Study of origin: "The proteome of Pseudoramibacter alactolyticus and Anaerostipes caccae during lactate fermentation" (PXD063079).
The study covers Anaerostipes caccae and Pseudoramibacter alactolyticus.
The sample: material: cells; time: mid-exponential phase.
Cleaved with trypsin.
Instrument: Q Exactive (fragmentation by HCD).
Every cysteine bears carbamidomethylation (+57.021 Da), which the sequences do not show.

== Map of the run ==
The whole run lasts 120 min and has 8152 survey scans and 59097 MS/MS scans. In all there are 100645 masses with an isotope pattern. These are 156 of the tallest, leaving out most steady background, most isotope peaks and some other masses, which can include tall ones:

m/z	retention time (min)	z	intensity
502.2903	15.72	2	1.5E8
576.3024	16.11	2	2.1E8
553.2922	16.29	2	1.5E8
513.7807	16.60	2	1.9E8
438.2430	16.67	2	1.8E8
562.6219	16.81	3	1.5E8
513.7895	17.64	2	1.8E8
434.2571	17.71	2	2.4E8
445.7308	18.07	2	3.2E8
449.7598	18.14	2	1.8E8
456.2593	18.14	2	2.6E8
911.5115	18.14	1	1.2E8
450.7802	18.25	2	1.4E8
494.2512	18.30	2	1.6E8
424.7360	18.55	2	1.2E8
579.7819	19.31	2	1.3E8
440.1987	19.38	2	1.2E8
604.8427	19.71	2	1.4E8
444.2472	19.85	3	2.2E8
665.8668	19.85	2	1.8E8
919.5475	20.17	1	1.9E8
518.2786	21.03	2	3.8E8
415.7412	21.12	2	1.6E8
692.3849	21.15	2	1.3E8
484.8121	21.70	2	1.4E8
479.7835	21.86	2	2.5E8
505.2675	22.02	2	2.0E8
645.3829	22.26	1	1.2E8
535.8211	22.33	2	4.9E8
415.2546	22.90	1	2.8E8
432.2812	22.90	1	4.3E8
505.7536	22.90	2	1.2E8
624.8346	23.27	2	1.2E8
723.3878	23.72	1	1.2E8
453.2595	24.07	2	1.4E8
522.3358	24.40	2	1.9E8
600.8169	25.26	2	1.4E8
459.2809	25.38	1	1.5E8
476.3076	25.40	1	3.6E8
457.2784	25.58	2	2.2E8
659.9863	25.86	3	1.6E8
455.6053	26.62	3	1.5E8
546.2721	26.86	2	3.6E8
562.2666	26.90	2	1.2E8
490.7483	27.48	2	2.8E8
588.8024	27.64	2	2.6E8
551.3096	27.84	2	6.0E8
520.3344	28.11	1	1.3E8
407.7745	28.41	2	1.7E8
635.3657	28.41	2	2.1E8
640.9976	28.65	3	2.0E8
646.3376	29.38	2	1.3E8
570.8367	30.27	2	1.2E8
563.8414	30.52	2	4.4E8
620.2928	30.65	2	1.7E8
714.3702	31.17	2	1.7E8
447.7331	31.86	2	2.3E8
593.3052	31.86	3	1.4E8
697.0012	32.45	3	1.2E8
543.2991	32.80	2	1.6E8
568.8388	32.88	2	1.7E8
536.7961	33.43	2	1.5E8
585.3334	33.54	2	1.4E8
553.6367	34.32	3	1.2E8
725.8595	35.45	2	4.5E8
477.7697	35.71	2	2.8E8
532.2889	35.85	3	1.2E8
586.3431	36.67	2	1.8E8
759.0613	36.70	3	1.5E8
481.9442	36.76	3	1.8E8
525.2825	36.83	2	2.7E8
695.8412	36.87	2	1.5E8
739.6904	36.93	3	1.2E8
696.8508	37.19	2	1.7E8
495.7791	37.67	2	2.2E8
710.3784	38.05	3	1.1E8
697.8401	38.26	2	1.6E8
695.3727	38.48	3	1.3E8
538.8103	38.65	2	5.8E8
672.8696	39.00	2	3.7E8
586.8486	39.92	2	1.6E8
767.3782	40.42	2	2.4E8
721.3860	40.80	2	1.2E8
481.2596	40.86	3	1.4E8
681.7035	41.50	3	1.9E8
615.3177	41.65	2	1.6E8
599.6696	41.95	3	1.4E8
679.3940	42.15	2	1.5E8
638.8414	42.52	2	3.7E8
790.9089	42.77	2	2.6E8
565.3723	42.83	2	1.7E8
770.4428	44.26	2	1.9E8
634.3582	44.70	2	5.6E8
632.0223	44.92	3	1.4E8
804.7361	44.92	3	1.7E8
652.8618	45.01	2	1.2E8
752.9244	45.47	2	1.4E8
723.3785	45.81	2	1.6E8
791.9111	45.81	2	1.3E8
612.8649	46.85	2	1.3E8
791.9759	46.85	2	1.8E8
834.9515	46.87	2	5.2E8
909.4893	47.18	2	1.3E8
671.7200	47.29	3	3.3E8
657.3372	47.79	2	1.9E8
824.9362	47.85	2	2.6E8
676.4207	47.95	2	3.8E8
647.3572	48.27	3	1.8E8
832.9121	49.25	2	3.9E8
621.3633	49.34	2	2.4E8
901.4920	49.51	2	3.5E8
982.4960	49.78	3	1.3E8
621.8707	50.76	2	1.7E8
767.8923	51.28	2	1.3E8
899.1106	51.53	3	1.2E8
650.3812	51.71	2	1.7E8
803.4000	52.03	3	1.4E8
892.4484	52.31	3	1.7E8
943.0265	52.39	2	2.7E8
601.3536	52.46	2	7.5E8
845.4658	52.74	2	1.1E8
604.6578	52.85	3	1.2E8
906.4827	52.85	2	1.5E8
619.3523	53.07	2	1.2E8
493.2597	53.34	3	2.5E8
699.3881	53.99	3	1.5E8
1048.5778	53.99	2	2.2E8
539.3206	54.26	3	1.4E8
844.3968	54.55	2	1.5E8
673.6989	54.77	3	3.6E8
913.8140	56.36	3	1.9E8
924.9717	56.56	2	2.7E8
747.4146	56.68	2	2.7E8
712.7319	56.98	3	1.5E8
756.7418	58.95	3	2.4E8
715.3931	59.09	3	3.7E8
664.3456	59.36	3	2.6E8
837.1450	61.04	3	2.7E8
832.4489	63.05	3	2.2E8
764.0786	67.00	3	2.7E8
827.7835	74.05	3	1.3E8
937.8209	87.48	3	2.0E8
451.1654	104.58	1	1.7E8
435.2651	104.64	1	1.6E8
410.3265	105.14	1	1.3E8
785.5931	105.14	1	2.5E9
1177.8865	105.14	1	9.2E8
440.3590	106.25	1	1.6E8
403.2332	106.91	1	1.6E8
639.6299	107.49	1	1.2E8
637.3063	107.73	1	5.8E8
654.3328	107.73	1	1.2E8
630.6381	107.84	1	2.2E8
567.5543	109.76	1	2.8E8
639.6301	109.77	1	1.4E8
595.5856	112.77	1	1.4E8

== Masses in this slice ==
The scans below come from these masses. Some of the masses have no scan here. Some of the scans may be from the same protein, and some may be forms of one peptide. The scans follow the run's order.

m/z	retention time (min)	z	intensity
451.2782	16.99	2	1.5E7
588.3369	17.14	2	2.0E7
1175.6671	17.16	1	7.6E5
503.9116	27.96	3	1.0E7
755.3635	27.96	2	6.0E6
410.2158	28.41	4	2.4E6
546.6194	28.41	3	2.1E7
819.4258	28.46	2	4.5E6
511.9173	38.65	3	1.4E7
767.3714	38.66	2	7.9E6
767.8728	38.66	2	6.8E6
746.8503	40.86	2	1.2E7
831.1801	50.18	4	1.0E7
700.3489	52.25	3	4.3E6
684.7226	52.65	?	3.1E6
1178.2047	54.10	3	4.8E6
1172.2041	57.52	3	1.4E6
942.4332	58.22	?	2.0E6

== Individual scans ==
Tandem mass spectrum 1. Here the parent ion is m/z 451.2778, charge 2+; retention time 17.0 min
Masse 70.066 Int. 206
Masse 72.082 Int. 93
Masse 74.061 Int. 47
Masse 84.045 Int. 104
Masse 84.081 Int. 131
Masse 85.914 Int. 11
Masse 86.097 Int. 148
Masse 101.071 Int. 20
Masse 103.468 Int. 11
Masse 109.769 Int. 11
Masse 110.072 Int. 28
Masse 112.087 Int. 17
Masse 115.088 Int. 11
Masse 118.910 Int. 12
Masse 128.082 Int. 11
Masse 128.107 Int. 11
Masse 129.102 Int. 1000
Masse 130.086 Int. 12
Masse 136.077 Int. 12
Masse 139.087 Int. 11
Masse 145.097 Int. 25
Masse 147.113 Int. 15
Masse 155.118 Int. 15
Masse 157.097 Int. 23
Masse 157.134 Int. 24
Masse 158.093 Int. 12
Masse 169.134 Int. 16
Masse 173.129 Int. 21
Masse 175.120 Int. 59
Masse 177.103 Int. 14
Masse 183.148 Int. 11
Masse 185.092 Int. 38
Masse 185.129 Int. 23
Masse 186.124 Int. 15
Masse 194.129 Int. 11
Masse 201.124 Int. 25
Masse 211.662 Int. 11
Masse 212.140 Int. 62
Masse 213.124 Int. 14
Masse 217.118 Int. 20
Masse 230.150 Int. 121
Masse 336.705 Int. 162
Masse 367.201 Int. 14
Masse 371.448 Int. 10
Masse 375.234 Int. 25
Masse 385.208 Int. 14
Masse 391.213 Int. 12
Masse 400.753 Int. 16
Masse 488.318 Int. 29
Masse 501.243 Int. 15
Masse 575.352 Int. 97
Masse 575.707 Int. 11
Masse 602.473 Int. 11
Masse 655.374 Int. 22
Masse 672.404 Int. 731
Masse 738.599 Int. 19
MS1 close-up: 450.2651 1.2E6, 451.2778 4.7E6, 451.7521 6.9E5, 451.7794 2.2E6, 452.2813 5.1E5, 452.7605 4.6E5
Suggested sequence: TKPSISIR, probability 0.99
Source protein: PHP domain protein (ANACAC_02841, B0MH79, Anaerostipes caccae)
Fragment matches: 70.066 = imm. P; 74.061 = a1; 84.081 = imm. K-NH3; 86.097 = imm. L/I; 112.087 = imm. R-NH3; 157.097 = int PS-CO; 158.093 = y1-NH3; 173.129 = int SI-CO; 175.120 = y1; 185.092 = int PS; 201.124 = int SI; 212.140 = b2-H2O; 213.124 = b2-NH3; 230.150 = b2; 336.705 = y6(2+); 375.234 = y3; 385.208 = int PSIS; 400.753 = y7(2+); 488.318 = y4; 575.352 = y5; 655.374 = y6-NH3; 672.404 = y6

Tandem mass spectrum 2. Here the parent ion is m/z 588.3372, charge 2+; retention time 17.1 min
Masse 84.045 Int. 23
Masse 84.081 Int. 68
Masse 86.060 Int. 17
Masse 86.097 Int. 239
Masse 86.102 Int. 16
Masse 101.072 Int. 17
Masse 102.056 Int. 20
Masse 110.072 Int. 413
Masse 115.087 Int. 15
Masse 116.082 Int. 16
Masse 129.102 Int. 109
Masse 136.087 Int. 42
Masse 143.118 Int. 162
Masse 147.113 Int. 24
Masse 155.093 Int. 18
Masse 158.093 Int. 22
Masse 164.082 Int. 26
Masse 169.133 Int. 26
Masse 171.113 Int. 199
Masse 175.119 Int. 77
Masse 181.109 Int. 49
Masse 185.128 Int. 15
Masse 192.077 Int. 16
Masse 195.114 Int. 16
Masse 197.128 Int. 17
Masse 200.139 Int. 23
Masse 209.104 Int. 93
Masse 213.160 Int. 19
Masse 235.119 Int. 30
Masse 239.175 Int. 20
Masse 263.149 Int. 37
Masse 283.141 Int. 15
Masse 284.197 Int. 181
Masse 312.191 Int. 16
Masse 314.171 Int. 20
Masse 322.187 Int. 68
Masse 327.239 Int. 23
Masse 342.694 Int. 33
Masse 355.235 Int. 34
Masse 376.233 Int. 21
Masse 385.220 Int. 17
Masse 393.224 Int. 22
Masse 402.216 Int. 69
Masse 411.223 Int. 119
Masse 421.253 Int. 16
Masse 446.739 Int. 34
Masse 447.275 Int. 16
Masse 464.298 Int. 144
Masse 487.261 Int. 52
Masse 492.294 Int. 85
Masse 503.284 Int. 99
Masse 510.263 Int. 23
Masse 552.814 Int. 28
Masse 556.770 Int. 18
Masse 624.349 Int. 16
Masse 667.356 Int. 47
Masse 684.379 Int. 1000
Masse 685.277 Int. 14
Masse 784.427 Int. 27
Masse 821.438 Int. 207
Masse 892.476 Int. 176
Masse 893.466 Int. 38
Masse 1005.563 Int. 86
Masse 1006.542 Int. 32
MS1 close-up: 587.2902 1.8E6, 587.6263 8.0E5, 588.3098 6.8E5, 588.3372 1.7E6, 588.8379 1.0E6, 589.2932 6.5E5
Suggested sequence: AVLAHPGQNLR, probability 0.99
Source protein: PHP domain protein (ANACAC_02841, B0MH79, Anaerostipes caccae)
Fragment matches: 84.045 = imm. Q-NH3; 86.097 = imm. L/I; 101.072 = imm. Q; 110.072 = imm. H; 143.118 = a2; 158.093 = y1-NH3; 171.113 = b2; 175.119 = y1; 181.109 = int AH-CO; 185.128 = int LA; 209.104 = int AH; 213.160 = int VL; 235.119 = int HP; 283.141 = int PGQ; 284.197 = b3; 322.187 = int LAH; 327.239 = a4; 342.694 = y6(2+); 355.235 = b4; 385.220 = y3-NH3; 411.223 = y7(2+); 421.253 = int VLAH; 446.739 = y8(2+); 464.298 = a5; 492.294 = b5; 503.284 = y9(2+); 552.814 = y10(2+); 667.356 = y6-NH3; 684.379 = y6; 821.438 = y7; 892.476 = y8; 1005.563 = y9

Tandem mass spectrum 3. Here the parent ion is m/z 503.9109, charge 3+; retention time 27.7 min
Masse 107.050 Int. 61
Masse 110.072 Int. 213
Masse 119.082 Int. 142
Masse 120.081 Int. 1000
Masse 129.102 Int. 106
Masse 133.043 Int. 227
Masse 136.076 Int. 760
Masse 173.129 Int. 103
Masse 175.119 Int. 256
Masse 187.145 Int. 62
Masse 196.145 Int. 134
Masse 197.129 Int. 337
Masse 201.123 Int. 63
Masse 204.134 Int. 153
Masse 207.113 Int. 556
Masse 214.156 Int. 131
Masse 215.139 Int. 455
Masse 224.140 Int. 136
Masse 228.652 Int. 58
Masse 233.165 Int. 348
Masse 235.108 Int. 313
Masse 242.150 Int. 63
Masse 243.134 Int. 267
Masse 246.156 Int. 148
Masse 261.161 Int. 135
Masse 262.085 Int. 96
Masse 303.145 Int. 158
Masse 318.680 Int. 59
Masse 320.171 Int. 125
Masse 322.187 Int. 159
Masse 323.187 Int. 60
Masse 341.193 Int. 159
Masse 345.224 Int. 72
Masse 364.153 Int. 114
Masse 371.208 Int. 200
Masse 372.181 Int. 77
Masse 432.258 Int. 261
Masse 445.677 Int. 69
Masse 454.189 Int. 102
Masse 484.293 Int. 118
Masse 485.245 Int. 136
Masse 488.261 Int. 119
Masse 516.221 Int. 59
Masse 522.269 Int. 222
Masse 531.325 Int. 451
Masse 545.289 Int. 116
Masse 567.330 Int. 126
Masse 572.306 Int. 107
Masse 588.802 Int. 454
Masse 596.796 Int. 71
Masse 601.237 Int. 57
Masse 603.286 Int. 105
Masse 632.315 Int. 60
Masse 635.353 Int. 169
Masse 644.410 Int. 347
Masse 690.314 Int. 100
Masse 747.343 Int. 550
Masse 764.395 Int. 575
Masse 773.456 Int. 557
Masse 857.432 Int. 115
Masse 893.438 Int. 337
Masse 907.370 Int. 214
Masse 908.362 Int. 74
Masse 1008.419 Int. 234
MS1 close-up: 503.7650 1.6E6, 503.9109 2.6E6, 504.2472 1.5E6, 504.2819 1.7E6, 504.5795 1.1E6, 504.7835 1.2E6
Suggested sequence: QLFITCGSDFHGK, probability 0.99
Source protein: PHP domain protein (ANACAC_02841, B0MH79, Anaerostipes caccae)
Fragment matches: 110.072 = imm. H; 120.081 = imm. F; 129.102 = y1-H2O; 133.043 = imm. C(cam); 204.134 = y2; 214.156 = a2; 224.140 = b2-H2O; 242.150 = b2; 341.193 = y3; 371.208 = b3-H2O; 445.677 = y8-NH3(2+); 454.189 = y8(2+); 484.293 = b4-H2O; 488.261 = y4; 603.286 = y5; 690.314 = y6; 747.343 = y7; 907.370 = y8; 1008.419 = y9

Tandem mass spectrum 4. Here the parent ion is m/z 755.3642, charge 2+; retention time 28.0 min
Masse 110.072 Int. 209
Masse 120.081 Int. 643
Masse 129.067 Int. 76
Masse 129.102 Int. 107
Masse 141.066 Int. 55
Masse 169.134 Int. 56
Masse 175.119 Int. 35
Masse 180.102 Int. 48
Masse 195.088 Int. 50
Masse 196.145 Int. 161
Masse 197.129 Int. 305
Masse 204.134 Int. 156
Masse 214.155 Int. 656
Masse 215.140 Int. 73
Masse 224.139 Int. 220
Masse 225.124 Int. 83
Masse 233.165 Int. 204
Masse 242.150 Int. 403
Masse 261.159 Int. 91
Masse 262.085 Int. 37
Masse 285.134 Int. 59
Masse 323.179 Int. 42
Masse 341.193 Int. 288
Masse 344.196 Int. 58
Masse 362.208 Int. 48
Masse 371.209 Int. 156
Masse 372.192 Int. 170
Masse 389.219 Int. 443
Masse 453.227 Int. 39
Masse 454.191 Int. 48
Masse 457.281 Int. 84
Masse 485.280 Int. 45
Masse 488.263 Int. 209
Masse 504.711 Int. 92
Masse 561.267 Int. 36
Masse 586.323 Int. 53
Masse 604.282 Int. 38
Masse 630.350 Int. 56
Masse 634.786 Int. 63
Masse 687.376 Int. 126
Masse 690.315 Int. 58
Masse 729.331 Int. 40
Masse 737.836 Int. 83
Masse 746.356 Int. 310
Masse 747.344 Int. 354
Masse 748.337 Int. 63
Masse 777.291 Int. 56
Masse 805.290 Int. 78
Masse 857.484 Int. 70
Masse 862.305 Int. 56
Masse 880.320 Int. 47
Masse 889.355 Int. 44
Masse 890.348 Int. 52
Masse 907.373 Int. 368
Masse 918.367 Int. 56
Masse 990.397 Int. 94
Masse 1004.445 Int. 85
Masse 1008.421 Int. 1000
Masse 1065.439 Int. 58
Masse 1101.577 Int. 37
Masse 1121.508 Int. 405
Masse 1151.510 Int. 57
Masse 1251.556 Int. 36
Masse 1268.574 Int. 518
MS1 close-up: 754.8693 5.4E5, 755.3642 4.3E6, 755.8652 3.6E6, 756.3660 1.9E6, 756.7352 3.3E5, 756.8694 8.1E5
The same neutral mass as scan 3, at another charge and at about the same time. Recurring here: that scan's y2, y3, y4, y6, y7, y8, y8(2+) and y9.
Suggested sequence: QLFITCGSDFHGK, probability 0.99
Source protein: PHP domain protein (ANACAC_02841, B0MH79, Anaerostipes caccae)
Fragment matches: 110.072 = imm. H; 120.081 = imm. F; 129.102 = y1-H2O; 195.088 = int HG; 197.129 = int IT-H2O; 204.134 = y2; 214.155 = a2; 215.140 = int IT; 224.139 = b2-H2O; 225.124 = b2-NH3; 233.165 = int LF-CO; 242.150 = b2; 261.159 = int LF; 262.085 = int TC; 285.134 = int FH; 341.193 = y3; 344.196 = int FIT-H2O; 362.208 = int FIT; 371.209 = b3-H2O; 372.192 = b3-NH3; 389.219 = b3; 454.191 = y8(2+); 485.280 = b4-NH3; 488.263 = y4; 504.711 = y9(2+); 586.323 = b5-NH3; 634.786 = y11(2+); 690.315 = y6; 729.331 = y7-H2O; 746.356 = p-H2O(2+); 747.344 = y7; 889.355 = y8-H2O; 890.348 = y8-NH3; 907.373 = y8; 1004.445 = b9-H2O; 1008.421 = y9; 1121.508 = y10; 1151.510 = b10-H2O; 1251.556 = y11-NH3; 1268.574 = y11

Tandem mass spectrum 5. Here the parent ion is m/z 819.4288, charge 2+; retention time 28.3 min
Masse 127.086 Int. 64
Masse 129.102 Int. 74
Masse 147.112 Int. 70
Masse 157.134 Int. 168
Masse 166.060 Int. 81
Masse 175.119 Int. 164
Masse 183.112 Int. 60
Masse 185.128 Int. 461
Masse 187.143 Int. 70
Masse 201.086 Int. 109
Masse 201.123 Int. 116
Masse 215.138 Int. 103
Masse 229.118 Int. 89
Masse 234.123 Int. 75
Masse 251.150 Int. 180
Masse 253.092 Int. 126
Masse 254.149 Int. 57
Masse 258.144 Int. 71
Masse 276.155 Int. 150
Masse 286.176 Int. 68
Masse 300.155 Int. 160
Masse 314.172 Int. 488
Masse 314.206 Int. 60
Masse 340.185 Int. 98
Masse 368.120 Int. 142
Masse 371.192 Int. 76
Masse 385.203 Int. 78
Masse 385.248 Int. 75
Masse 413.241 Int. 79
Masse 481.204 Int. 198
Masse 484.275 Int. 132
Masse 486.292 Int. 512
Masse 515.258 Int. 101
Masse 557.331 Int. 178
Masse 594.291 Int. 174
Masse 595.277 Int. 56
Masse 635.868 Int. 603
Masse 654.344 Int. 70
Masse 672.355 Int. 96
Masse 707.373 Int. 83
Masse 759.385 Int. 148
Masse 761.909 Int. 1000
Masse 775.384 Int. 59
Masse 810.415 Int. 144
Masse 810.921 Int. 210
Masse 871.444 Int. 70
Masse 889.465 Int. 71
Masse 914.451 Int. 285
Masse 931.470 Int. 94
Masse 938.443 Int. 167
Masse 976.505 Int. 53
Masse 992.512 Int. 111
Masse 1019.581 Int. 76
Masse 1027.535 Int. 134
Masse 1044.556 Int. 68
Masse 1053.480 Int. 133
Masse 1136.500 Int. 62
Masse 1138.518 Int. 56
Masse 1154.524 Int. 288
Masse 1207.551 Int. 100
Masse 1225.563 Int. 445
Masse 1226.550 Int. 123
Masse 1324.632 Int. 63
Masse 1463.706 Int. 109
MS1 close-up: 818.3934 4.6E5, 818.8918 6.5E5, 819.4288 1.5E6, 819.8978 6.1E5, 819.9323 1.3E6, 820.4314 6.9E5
Suggested sequence: DHDLLLPYRPGGER, probability 0.99
Source protein: PHP domain protein (ANACAC_02841, B0MH79, Anaerostipes caccae)
Fragment matches: 175.119 = y1; 253.092 = b2; 368.120 = b3; 481.204 = b4; 515.258 = y5; 594.291 = b5; 635.868 = y11(2+); 707.373 = b6; 761.909 = y13(2+); 810.415 = p-H2O(2+); 810.921 = p-H2O(2+) iso1; 914.451 = y8-NH3; 931.470 = y8; 1027.535 = y9-NH3; 1044.556 = y9

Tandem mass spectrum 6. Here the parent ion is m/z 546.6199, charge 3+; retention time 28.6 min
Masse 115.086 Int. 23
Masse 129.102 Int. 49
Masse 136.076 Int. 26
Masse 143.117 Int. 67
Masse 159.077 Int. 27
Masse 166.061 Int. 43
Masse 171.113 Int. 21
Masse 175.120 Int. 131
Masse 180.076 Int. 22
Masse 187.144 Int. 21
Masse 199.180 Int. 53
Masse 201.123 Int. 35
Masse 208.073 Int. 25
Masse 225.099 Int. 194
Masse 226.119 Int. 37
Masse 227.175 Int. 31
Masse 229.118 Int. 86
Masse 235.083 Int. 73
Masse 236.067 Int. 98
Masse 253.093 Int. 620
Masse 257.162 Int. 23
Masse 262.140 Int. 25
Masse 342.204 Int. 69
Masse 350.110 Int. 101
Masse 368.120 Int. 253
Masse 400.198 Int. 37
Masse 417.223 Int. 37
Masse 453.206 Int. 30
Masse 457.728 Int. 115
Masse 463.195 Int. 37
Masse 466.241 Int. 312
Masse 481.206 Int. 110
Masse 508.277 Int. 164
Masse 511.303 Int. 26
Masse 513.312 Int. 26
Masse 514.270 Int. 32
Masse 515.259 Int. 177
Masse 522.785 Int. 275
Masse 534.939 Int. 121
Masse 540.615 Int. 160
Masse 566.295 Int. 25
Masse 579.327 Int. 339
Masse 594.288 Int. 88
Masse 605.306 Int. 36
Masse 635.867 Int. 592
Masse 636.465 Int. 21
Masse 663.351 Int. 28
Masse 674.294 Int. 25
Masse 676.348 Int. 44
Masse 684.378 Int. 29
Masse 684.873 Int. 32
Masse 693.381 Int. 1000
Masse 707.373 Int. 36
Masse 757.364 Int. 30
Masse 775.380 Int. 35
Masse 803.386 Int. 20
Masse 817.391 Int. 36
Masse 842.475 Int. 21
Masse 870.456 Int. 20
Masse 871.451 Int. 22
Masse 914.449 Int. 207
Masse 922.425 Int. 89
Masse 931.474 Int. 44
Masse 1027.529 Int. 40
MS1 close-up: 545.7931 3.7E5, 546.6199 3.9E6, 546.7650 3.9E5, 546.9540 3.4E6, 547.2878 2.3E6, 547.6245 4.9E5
The same neutral mass as scan 5, at another charge and at about the same time. The peaks in common include scan 5's b3, b4, b5, b6, y1, y5, y8 and y11(2+).
Suggested sequence: DHDLLLPYRPGGER, probability 0.99
Source protein: PHP domain protein (ANACAC_02841, B0MH79, Anaerostipes caccae)
Fragment matches: 136.076 = imm. Y; 175.120 = y1; 199.180 = int LL-CO; 201.123 = int DL-CO; 225.099 = a2; 227.175 = int LL; 229.118 = int DL; 235.083 = b2-H2O; 253.093 = b2; 342.204 = int DLL; 350.110 = b3-H2O; 368.120 = b3; 400.198 = y4-H2O; 417.223 = int PYR; 453.206 = a4; 457.728 = y8-NH3(2+); 463.195 = b4-H2O; 466.241 = y8(2+); 481.206 = b4; 508.277 = y13(3+); 514.270 = y9-NH3(2+); 515.259 = y5; 522.785 = y9(2+); 540.615 = p-H2O(3+); 566.295 = a5; 579.327 = y10(2+); 594.288 = b5; 635.867 = y11(2+); 684.378 = y12-H2O(2+); 684.873 = y12-NH3(2+); 693.381 = y12(2+); 707.373 = b6; 817.391 = y7-NH3; 914.449 = y8-NH3; 931.474 = y8; 1027.529 = y9-NH3

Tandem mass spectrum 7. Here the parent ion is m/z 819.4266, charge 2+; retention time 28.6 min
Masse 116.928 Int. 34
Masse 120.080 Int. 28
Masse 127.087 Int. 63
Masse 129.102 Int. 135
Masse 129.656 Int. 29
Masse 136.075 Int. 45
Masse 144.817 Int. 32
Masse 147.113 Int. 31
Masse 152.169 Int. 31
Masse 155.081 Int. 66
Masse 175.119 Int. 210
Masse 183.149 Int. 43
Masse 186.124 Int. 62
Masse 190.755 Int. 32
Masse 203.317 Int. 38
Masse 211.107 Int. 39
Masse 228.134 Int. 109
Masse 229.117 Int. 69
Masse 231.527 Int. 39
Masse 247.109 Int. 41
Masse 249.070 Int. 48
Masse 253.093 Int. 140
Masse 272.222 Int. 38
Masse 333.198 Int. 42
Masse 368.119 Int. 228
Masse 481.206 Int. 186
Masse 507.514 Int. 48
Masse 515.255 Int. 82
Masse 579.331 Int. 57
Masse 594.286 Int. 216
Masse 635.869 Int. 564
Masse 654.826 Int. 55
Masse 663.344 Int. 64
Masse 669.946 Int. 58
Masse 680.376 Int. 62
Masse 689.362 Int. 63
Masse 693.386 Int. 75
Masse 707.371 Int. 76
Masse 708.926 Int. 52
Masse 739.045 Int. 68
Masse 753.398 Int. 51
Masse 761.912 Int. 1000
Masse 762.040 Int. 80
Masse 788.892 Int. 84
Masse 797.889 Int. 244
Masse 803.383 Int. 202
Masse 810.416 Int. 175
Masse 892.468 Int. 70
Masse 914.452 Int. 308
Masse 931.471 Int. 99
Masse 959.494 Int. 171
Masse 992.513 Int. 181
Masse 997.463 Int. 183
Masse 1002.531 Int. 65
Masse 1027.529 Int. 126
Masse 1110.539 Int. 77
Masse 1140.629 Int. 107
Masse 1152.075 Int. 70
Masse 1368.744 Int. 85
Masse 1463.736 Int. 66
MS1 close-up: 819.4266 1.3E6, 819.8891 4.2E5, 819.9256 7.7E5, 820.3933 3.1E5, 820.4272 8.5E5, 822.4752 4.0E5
The same neutral mass as scan 6, at another charge and at about the same time. Shared peaks include that scan's b5, b6, y1, y5, y8, y10(2+), y11(2+) and y12(2+).
Suggested sequence: DHDLLLPYRPGGER, probability 0.99
Source protein: PHP domain protein (ANACAC_02841, B0MH79, Anaerostipes caccae)
Fragment matches: 127.087 = int PG-CO; 136.075 = imm. Y; 155.081 = int PG; 175.119 = y1; 229.117 = int DL; 253.093 = b2; 368.119 = b3; 481.206 = b4; 515.255 = y5; 579.331 = y10(2+); 594.286 = b5; 635.869 = y11(2+); 689.362 = b6-H2O; 693.386 = y12(2+); 707.371 = b6; 753.398 = y13-NH3(2+); 761.912 = y13(2+); 810.416 = p-H2O(2+); 914.452 = y8-NH3; 931.471 = y8; 1027.529 = y9-NH3; 1140.629 = y10-NH3; 1368.744 = y12-NH3; 1463.736 = b13

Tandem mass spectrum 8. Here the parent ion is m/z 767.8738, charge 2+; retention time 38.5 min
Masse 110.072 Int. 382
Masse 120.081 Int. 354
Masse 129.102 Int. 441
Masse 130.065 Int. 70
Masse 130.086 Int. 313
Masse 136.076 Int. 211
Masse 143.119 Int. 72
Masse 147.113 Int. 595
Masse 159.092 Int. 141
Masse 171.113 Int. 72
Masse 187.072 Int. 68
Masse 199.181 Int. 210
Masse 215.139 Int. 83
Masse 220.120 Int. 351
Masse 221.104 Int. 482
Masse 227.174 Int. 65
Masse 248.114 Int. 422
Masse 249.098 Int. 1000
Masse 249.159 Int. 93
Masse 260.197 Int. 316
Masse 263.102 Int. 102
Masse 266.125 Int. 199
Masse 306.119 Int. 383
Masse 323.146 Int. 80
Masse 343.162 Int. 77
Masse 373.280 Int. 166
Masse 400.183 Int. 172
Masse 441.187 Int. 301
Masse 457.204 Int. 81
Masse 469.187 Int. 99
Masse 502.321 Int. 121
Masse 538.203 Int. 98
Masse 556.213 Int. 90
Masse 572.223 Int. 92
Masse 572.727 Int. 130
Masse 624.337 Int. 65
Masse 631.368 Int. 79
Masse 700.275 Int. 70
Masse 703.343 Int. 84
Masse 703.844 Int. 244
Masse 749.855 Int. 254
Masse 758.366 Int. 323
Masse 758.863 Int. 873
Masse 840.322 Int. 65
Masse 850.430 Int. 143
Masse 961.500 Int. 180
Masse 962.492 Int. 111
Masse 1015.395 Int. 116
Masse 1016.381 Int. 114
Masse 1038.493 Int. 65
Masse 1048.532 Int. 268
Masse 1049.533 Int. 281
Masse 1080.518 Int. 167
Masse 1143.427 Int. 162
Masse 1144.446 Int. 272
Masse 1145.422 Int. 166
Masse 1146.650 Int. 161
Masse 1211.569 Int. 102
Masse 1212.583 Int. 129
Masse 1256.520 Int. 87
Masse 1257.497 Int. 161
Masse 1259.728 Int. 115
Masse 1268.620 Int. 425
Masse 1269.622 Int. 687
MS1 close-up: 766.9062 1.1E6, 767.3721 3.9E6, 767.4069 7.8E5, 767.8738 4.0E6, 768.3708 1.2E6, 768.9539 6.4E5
Suggested sequence: QHGYSGSWEELLK selected as M+1, probability 0.99
Source protein: PHP domain protein (ANACAC_02841, B0MH79, Anaerostipes caccae)
Fragment matches: 110.072 = imm. H; 129.102 = y1-H2O; 130.086 = y1-NH3; 136.076 = imm. Y; 147.113 = y1; 159.092 = imm. W; 199.181 = int LL-CO; 227.174 = int LL; 248.114 = b2-H2O; 249.098 = b2-NH3; 260.197 = y2; 266.125 = b2; 306.119 = b3-NH3; 323.146 = b3; 373.280 = y3; 469.187 = b4-NH3; 502.321 = y4; 556.213 = b5-NH3; 572.223 = b10-H2O(2+); 572.727 = b10-NH3(2+); 631.368 = y5; 700.275 = b7-NH3; 703.343 = y12(2+); 703.844 = y12(2+) iso1; 758.366 = p-H2O(2+); 758.863 = p-NH3(2+); 961.500 = y8; 1015.395 = b9-NH3; 1048.532 = y9; 1049.533 = y9 iso1; 1268.620 = y11; 1269.622 = y11 iso1

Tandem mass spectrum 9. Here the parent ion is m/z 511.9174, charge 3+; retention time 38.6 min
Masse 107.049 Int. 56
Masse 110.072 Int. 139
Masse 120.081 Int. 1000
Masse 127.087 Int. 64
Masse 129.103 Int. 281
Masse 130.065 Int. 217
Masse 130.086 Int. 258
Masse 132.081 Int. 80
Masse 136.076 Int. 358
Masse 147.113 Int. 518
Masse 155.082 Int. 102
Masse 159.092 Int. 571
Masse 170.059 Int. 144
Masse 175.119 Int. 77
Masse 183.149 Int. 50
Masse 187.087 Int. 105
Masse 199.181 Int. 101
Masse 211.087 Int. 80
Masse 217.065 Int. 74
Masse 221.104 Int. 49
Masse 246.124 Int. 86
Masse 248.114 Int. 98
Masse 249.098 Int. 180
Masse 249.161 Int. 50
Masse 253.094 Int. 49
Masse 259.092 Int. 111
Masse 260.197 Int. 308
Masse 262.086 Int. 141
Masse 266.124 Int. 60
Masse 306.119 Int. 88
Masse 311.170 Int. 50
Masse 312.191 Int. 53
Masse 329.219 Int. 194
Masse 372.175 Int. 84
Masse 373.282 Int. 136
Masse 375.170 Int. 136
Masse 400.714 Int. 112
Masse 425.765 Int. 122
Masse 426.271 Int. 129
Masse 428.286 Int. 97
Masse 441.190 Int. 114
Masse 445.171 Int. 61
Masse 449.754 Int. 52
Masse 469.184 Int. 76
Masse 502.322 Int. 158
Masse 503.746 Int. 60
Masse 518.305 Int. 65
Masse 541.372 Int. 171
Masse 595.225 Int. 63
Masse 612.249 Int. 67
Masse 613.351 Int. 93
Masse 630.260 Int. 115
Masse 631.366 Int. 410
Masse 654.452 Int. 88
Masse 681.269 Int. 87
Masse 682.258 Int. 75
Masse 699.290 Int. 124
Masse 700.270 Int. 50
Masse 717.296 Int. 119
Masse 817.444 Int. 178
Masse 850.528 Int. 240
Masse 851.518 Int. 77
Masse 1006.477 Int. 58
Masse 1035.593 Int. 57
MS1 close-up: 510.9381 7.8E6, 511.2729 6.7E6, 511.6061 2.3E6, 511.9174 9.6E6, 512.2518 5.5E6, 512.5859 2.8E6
Suggested sequence: QHGYSGSWEELLK, probability 0.99
Source protein: PHP domain protein (ANACAC_02841, B0MH79, Anaerostipes caccae)
Fragment matches: 110.072 = imm. H; 129.103 = y1-H2O; 130.086 = y1-NH3; 136.076 = imm. Y; 147.113 = y1; 159.092 = imm. W; 248.114 = b2-H2O; 249.098 = b2-NH3; 259.092 = int EE; 260.197 = y2; 266.124 = b2; 306.119 = b3-NH3; 372.175 = int EEL; 373.282 = y3; 400.714 = y6-NH3(2+); 445.171 = int WEE; 469.184 = b4-NH3; 502.322 = y4; 612.249 = b6-H2O; 613.351 = y5-H2O; 630.260 = b6; 631.366 = y5; 699.290 = b7-H2O; 700.270 = b7-NH3; 717.296 = b7; 817.444 = y6

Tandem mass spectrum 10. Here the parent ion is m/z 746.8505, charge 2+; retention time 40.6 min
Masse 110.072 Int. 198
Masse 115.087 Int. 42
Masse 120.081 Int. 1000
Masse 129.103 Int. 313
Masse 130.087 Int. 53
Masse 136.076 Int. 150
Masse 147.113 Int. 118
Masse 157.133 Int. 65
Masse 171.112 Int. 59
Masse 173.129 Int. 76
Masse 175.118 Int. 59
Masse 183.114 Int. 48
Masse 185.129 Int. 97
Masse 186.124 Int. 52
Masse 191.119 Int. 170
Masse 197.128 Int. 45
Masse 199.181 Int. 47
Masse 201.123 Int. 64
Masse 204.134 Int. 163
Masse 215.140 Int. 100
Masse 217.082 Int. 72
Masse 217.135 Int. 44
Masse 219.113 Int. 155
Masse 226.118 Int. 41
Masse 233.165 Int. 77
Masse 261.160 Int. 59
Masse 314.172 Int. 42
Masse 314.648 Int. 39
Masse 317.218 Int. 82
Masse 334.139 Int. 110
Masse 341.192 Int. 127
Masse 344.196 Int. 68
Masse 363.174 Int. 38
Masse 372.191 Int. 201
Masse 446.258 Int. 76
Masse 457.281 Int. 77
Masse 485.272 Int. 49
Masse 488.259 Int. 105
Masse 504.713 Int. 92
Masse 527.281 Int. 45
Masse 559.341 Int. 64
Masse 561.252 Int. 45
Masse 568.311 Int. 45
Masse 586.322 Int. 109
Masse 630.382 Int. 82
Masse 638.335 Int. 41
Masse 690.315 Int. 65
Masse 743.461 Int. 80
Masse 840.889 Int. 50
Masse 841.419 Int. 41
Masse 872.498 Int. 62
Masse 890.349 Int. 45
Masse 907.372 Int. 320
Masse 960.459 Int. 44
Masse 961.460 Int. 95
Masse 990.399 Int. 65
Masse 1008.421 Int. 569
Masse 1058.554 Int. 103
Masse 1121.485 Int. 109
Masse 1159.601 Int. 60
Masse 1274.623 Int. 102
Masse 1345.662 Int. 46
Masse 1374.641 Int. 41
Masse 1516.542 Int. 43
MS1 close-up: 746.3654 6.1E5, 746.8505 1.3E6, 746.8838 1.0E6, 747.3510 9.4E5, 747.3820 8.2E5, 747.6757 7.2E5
Compared with scan 3, this peptide measures about 17.02 Da lighter. The peaks in common include that scan's y2, y3, y4, y6, y8 and y9.
Suggested sequence: (pyro)-QLFITCGSDFHGK, probability 0.99
Source protein: PHP domain protein (ANACAC_02841, B0MH79, Anaerostipes caccae)
Fragment matches: 110.072 = imm. H; 120.081 = imm. F; 129.103 = y1-H2O; 130.087 = y1-NH3; 147.113 = y1; 186.124 = y2-H2O; 197.128 = a2; 204.134 = y2; 215.140 = int IT; 233.165 = int LF-CO; 261.160 = int LF; 341.192 = y3; 344.196 = a3; 372.191 = b3; 457.281 = a4; 485.272 = b4; 488.259 = y4; 504.713 = y9(2+); 561.252 = y10(2+); 568.311 = b5-H2O; 586.322 = b5; 690.315 = y6; 890.349 = y8-NH3; 907.372 = y8; 990.399 = y9-H2O; 1008.421 = y9; 1121.485 = y10

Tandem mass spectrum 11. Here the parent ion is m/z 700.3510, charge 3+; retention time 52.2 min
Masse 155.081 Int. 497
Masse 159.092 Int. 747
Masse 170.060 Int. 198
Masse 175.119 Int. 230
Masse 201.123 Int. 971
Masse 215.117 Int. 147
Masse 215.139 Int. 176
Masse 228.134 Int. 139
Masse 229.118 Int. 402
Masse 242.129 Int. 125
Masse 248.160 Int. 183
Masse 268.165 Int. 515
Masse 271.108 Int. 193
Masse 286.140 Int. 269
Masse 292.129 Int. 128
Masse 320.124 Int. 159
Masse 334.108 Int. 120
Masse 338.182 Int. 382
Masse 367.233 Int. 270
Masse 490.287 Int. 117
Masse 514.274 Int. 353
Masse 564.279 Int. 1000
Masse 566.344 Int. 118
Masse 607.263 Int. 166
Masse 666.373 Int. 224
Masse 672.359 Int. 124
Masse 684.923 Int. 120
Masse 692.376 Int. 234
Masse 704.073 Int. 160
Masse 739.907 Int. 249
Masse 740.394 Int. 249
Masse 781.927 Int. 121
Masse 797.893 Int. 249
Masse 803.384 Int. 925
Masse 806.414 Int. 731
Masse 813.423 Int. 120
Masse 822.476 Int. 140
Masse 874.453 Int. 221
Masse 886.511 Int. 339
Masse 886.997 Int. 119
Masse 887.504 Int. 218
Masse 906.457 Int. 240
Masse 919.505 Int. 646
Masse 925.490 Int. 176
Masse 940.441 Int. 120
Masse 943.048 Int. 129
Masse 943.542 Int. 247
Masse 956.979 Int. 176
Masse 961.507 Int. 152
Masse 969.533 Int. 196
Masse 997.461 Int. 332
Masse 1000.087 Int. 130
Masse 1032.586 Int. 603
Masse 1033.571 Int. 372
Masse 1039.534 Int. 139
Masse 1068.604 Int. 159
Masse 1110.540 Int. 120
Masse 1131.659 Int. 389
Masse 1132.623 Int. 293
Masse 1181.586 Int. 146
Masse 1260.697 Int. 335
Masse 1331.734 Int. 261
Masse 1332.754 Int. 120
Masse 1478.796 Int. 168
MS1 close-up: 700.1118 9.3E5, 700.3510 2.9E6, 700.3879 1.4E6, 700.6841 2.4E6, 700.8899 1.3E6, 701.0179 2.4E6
Suggested sequence: WTGEM(ox)FAEVLLNKPEYR, probability 0.99
Source protein: PHP domain protein (ANACAC_02841, B0MH79, Anaerostipes caccae)
Fragment matches: 159.092 = imm. W; 175.119 = y1; 334.108 = int GEM(ox); 338.182 = y2; 564.279 = y4; 666.373 = y11(2+); 692.376 = y5; 739.907 = y12(2+); 806.414 = y6; 813.423 = y13(2+); 874.453 = y15-CH4SO(2+); 906.457 = y15(2+); 919.505 = y7; 956.979 = y16(2+); 1032.586 = y8; 1131.659 = y9; 1260.697 = y10; 1331.734 = y11; 1478.796 = y12

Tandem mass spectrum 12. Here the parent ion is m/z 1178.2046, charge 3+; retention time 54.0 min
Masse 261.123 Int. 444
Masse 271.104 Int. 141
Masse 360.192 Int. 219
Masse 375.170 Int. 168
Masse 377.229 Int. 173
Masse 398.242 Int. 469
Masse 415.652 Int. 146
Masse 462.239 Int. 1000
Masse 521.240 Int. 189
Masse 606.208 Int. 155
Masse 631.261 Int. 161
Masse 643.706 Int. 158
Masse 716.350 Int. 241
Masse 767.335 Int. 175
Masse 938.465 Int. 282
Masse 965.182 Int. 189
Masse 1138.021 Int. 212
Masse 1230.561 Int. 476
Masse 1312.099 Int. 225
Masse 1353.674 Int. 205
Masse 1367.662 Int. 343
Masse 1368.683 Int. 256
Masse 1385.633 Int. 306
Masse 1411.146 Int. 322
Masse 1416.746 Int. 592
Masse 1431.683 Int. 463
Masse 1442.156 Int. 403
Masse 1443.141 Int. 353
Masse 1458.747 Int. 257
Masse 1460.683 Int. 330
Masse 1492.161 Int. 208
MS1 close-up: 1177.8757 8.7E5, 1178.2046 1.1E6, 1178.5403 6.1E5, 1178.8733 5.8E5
Suggested sequence: SSNPYVNFYWDYYSQGKPCHVDITFPAM(ox)K selected as M+2, probability 0.45; alternatively SSNPYVNFYWDYYSQ(deam)GKPCHVDITFPAM(ox)K selected as M+1, probability 0.05; alternatively SSNPYVNFYWDYYSQGKPCHVDITFP(ox)AMK selected as M+2, probability 0.05
Source protein: PHP domain protein (ANACAC_02841, B0MH79, Anaerostipes caccae), if the peptide is right
Fragment matches for the leading candidate: 261.123 = a3; 271.104 = b3-H2O; 360.192 = int PYV; 375.170 = int NPY; 398.242 = y4-CH4SO; 462.239 = y4; 631.261 = b6-NH3; 716.350 = y12(2+); 938.465 = y8; 1411.146 = b23(2+); 1431.683 = y12; 1442.156 = y23(2+)

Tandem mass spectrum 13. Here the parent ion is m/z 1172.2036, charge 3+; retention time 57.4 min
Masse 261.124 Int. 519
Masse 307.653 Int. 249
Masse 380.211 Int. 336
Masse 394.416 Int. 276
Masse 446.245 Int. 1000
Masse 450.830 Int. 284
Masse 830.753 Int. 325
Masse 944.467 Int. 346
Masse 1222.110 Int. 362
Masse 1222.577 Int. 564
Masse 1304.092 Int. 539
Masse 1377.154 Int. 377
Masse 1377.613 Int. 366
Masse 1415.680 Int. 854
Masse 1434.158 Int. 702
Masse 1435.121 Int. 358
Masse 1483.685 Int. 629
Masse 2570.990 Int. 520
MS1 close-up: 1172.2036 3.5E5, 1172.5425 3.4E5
Suggested sequence: SSNPYVNFYWDYYSQGKPCHVDITFPAMK, probability 0.60
Source protein: PHP domain protein (ANACAC_02841, B0MH79, Anaerostipes caccae), if the peptide is right
Fragment matches: 261.124 = a3; 446.245 = y4; 1377.154 = y22(2+); 1415.680 = y12; 1434.158 = y23(2+); 1483.685 = y24(2+)

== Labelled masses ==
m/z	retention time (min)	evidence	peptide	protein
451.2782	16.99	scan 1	TKPSISIR	PHP domain protein (B0MH79)
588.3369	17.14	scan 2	AVLAHPGQNLR	PHP domain protein (B0MH79)
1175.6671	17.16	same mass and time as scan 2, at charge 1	AVLAHPGQNLR	PHP domain protein (B0MH79)
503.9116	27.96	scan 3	QLFITCGSDFHGK	PHP domain protein (B0MH79)
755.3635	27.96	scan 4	QLFITCGSDFHGK	PHP domain protein (B0MH79)
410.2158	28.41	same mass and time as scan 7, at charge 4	DHDLLLPYRPGGER	PHP domain protein (B0MH79)
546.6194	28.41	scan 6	DHDLLLPYRPGGER	PHP domain protein (B0MH79)
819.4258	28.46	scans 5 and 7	DHDLLLPYRPGGER	PHP domain protein (B0MH79)
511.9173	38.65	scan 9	QHGYSGSWEELLK	PHP domain protein (B0MH79)
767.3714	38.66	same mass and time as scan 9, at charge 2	QHGYSGSWEELLK	PHP domain protein (B0MH79)
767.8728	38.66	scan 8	QHGYSGSWEELLK selected as M+1	PHP domain protein (B0MH79)
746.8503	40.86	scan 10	(pyro)-QLFITCGSDFHGK	PHP domain protein (B0MH79)
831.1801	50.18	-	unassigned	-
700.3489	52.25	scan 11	WTGEM(ox)FAEVLLNKPEYR	PHP domain protein (B0MH79)
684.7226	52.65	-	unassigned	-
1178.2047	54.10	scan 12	SSNPYVNFYWDYYSQGKPCHVDITFPAM(ox)K selected as M+2 (only a guess)	PHP domain protein (B0MH79), if the peptide is right
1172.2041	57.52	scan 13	SSNPYVNFYWDYYSQGKPCHVDITFPAMK (uncertain)	PHP domain protein (B0MH79), if the peptide is right
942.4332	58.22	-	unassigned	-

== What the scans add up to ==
- Scans 1, 2, 3, 4, 5, 6, 7, 8, 9, 10 and 11: 6 peptides of PHP domain protein (ANACAC_02841, B0MH79, Anaerostipes caccae). These scans cover residues 143-173, 215-225 and 265-298 of its 304 residues. Scans 12 and 13 may belong here too.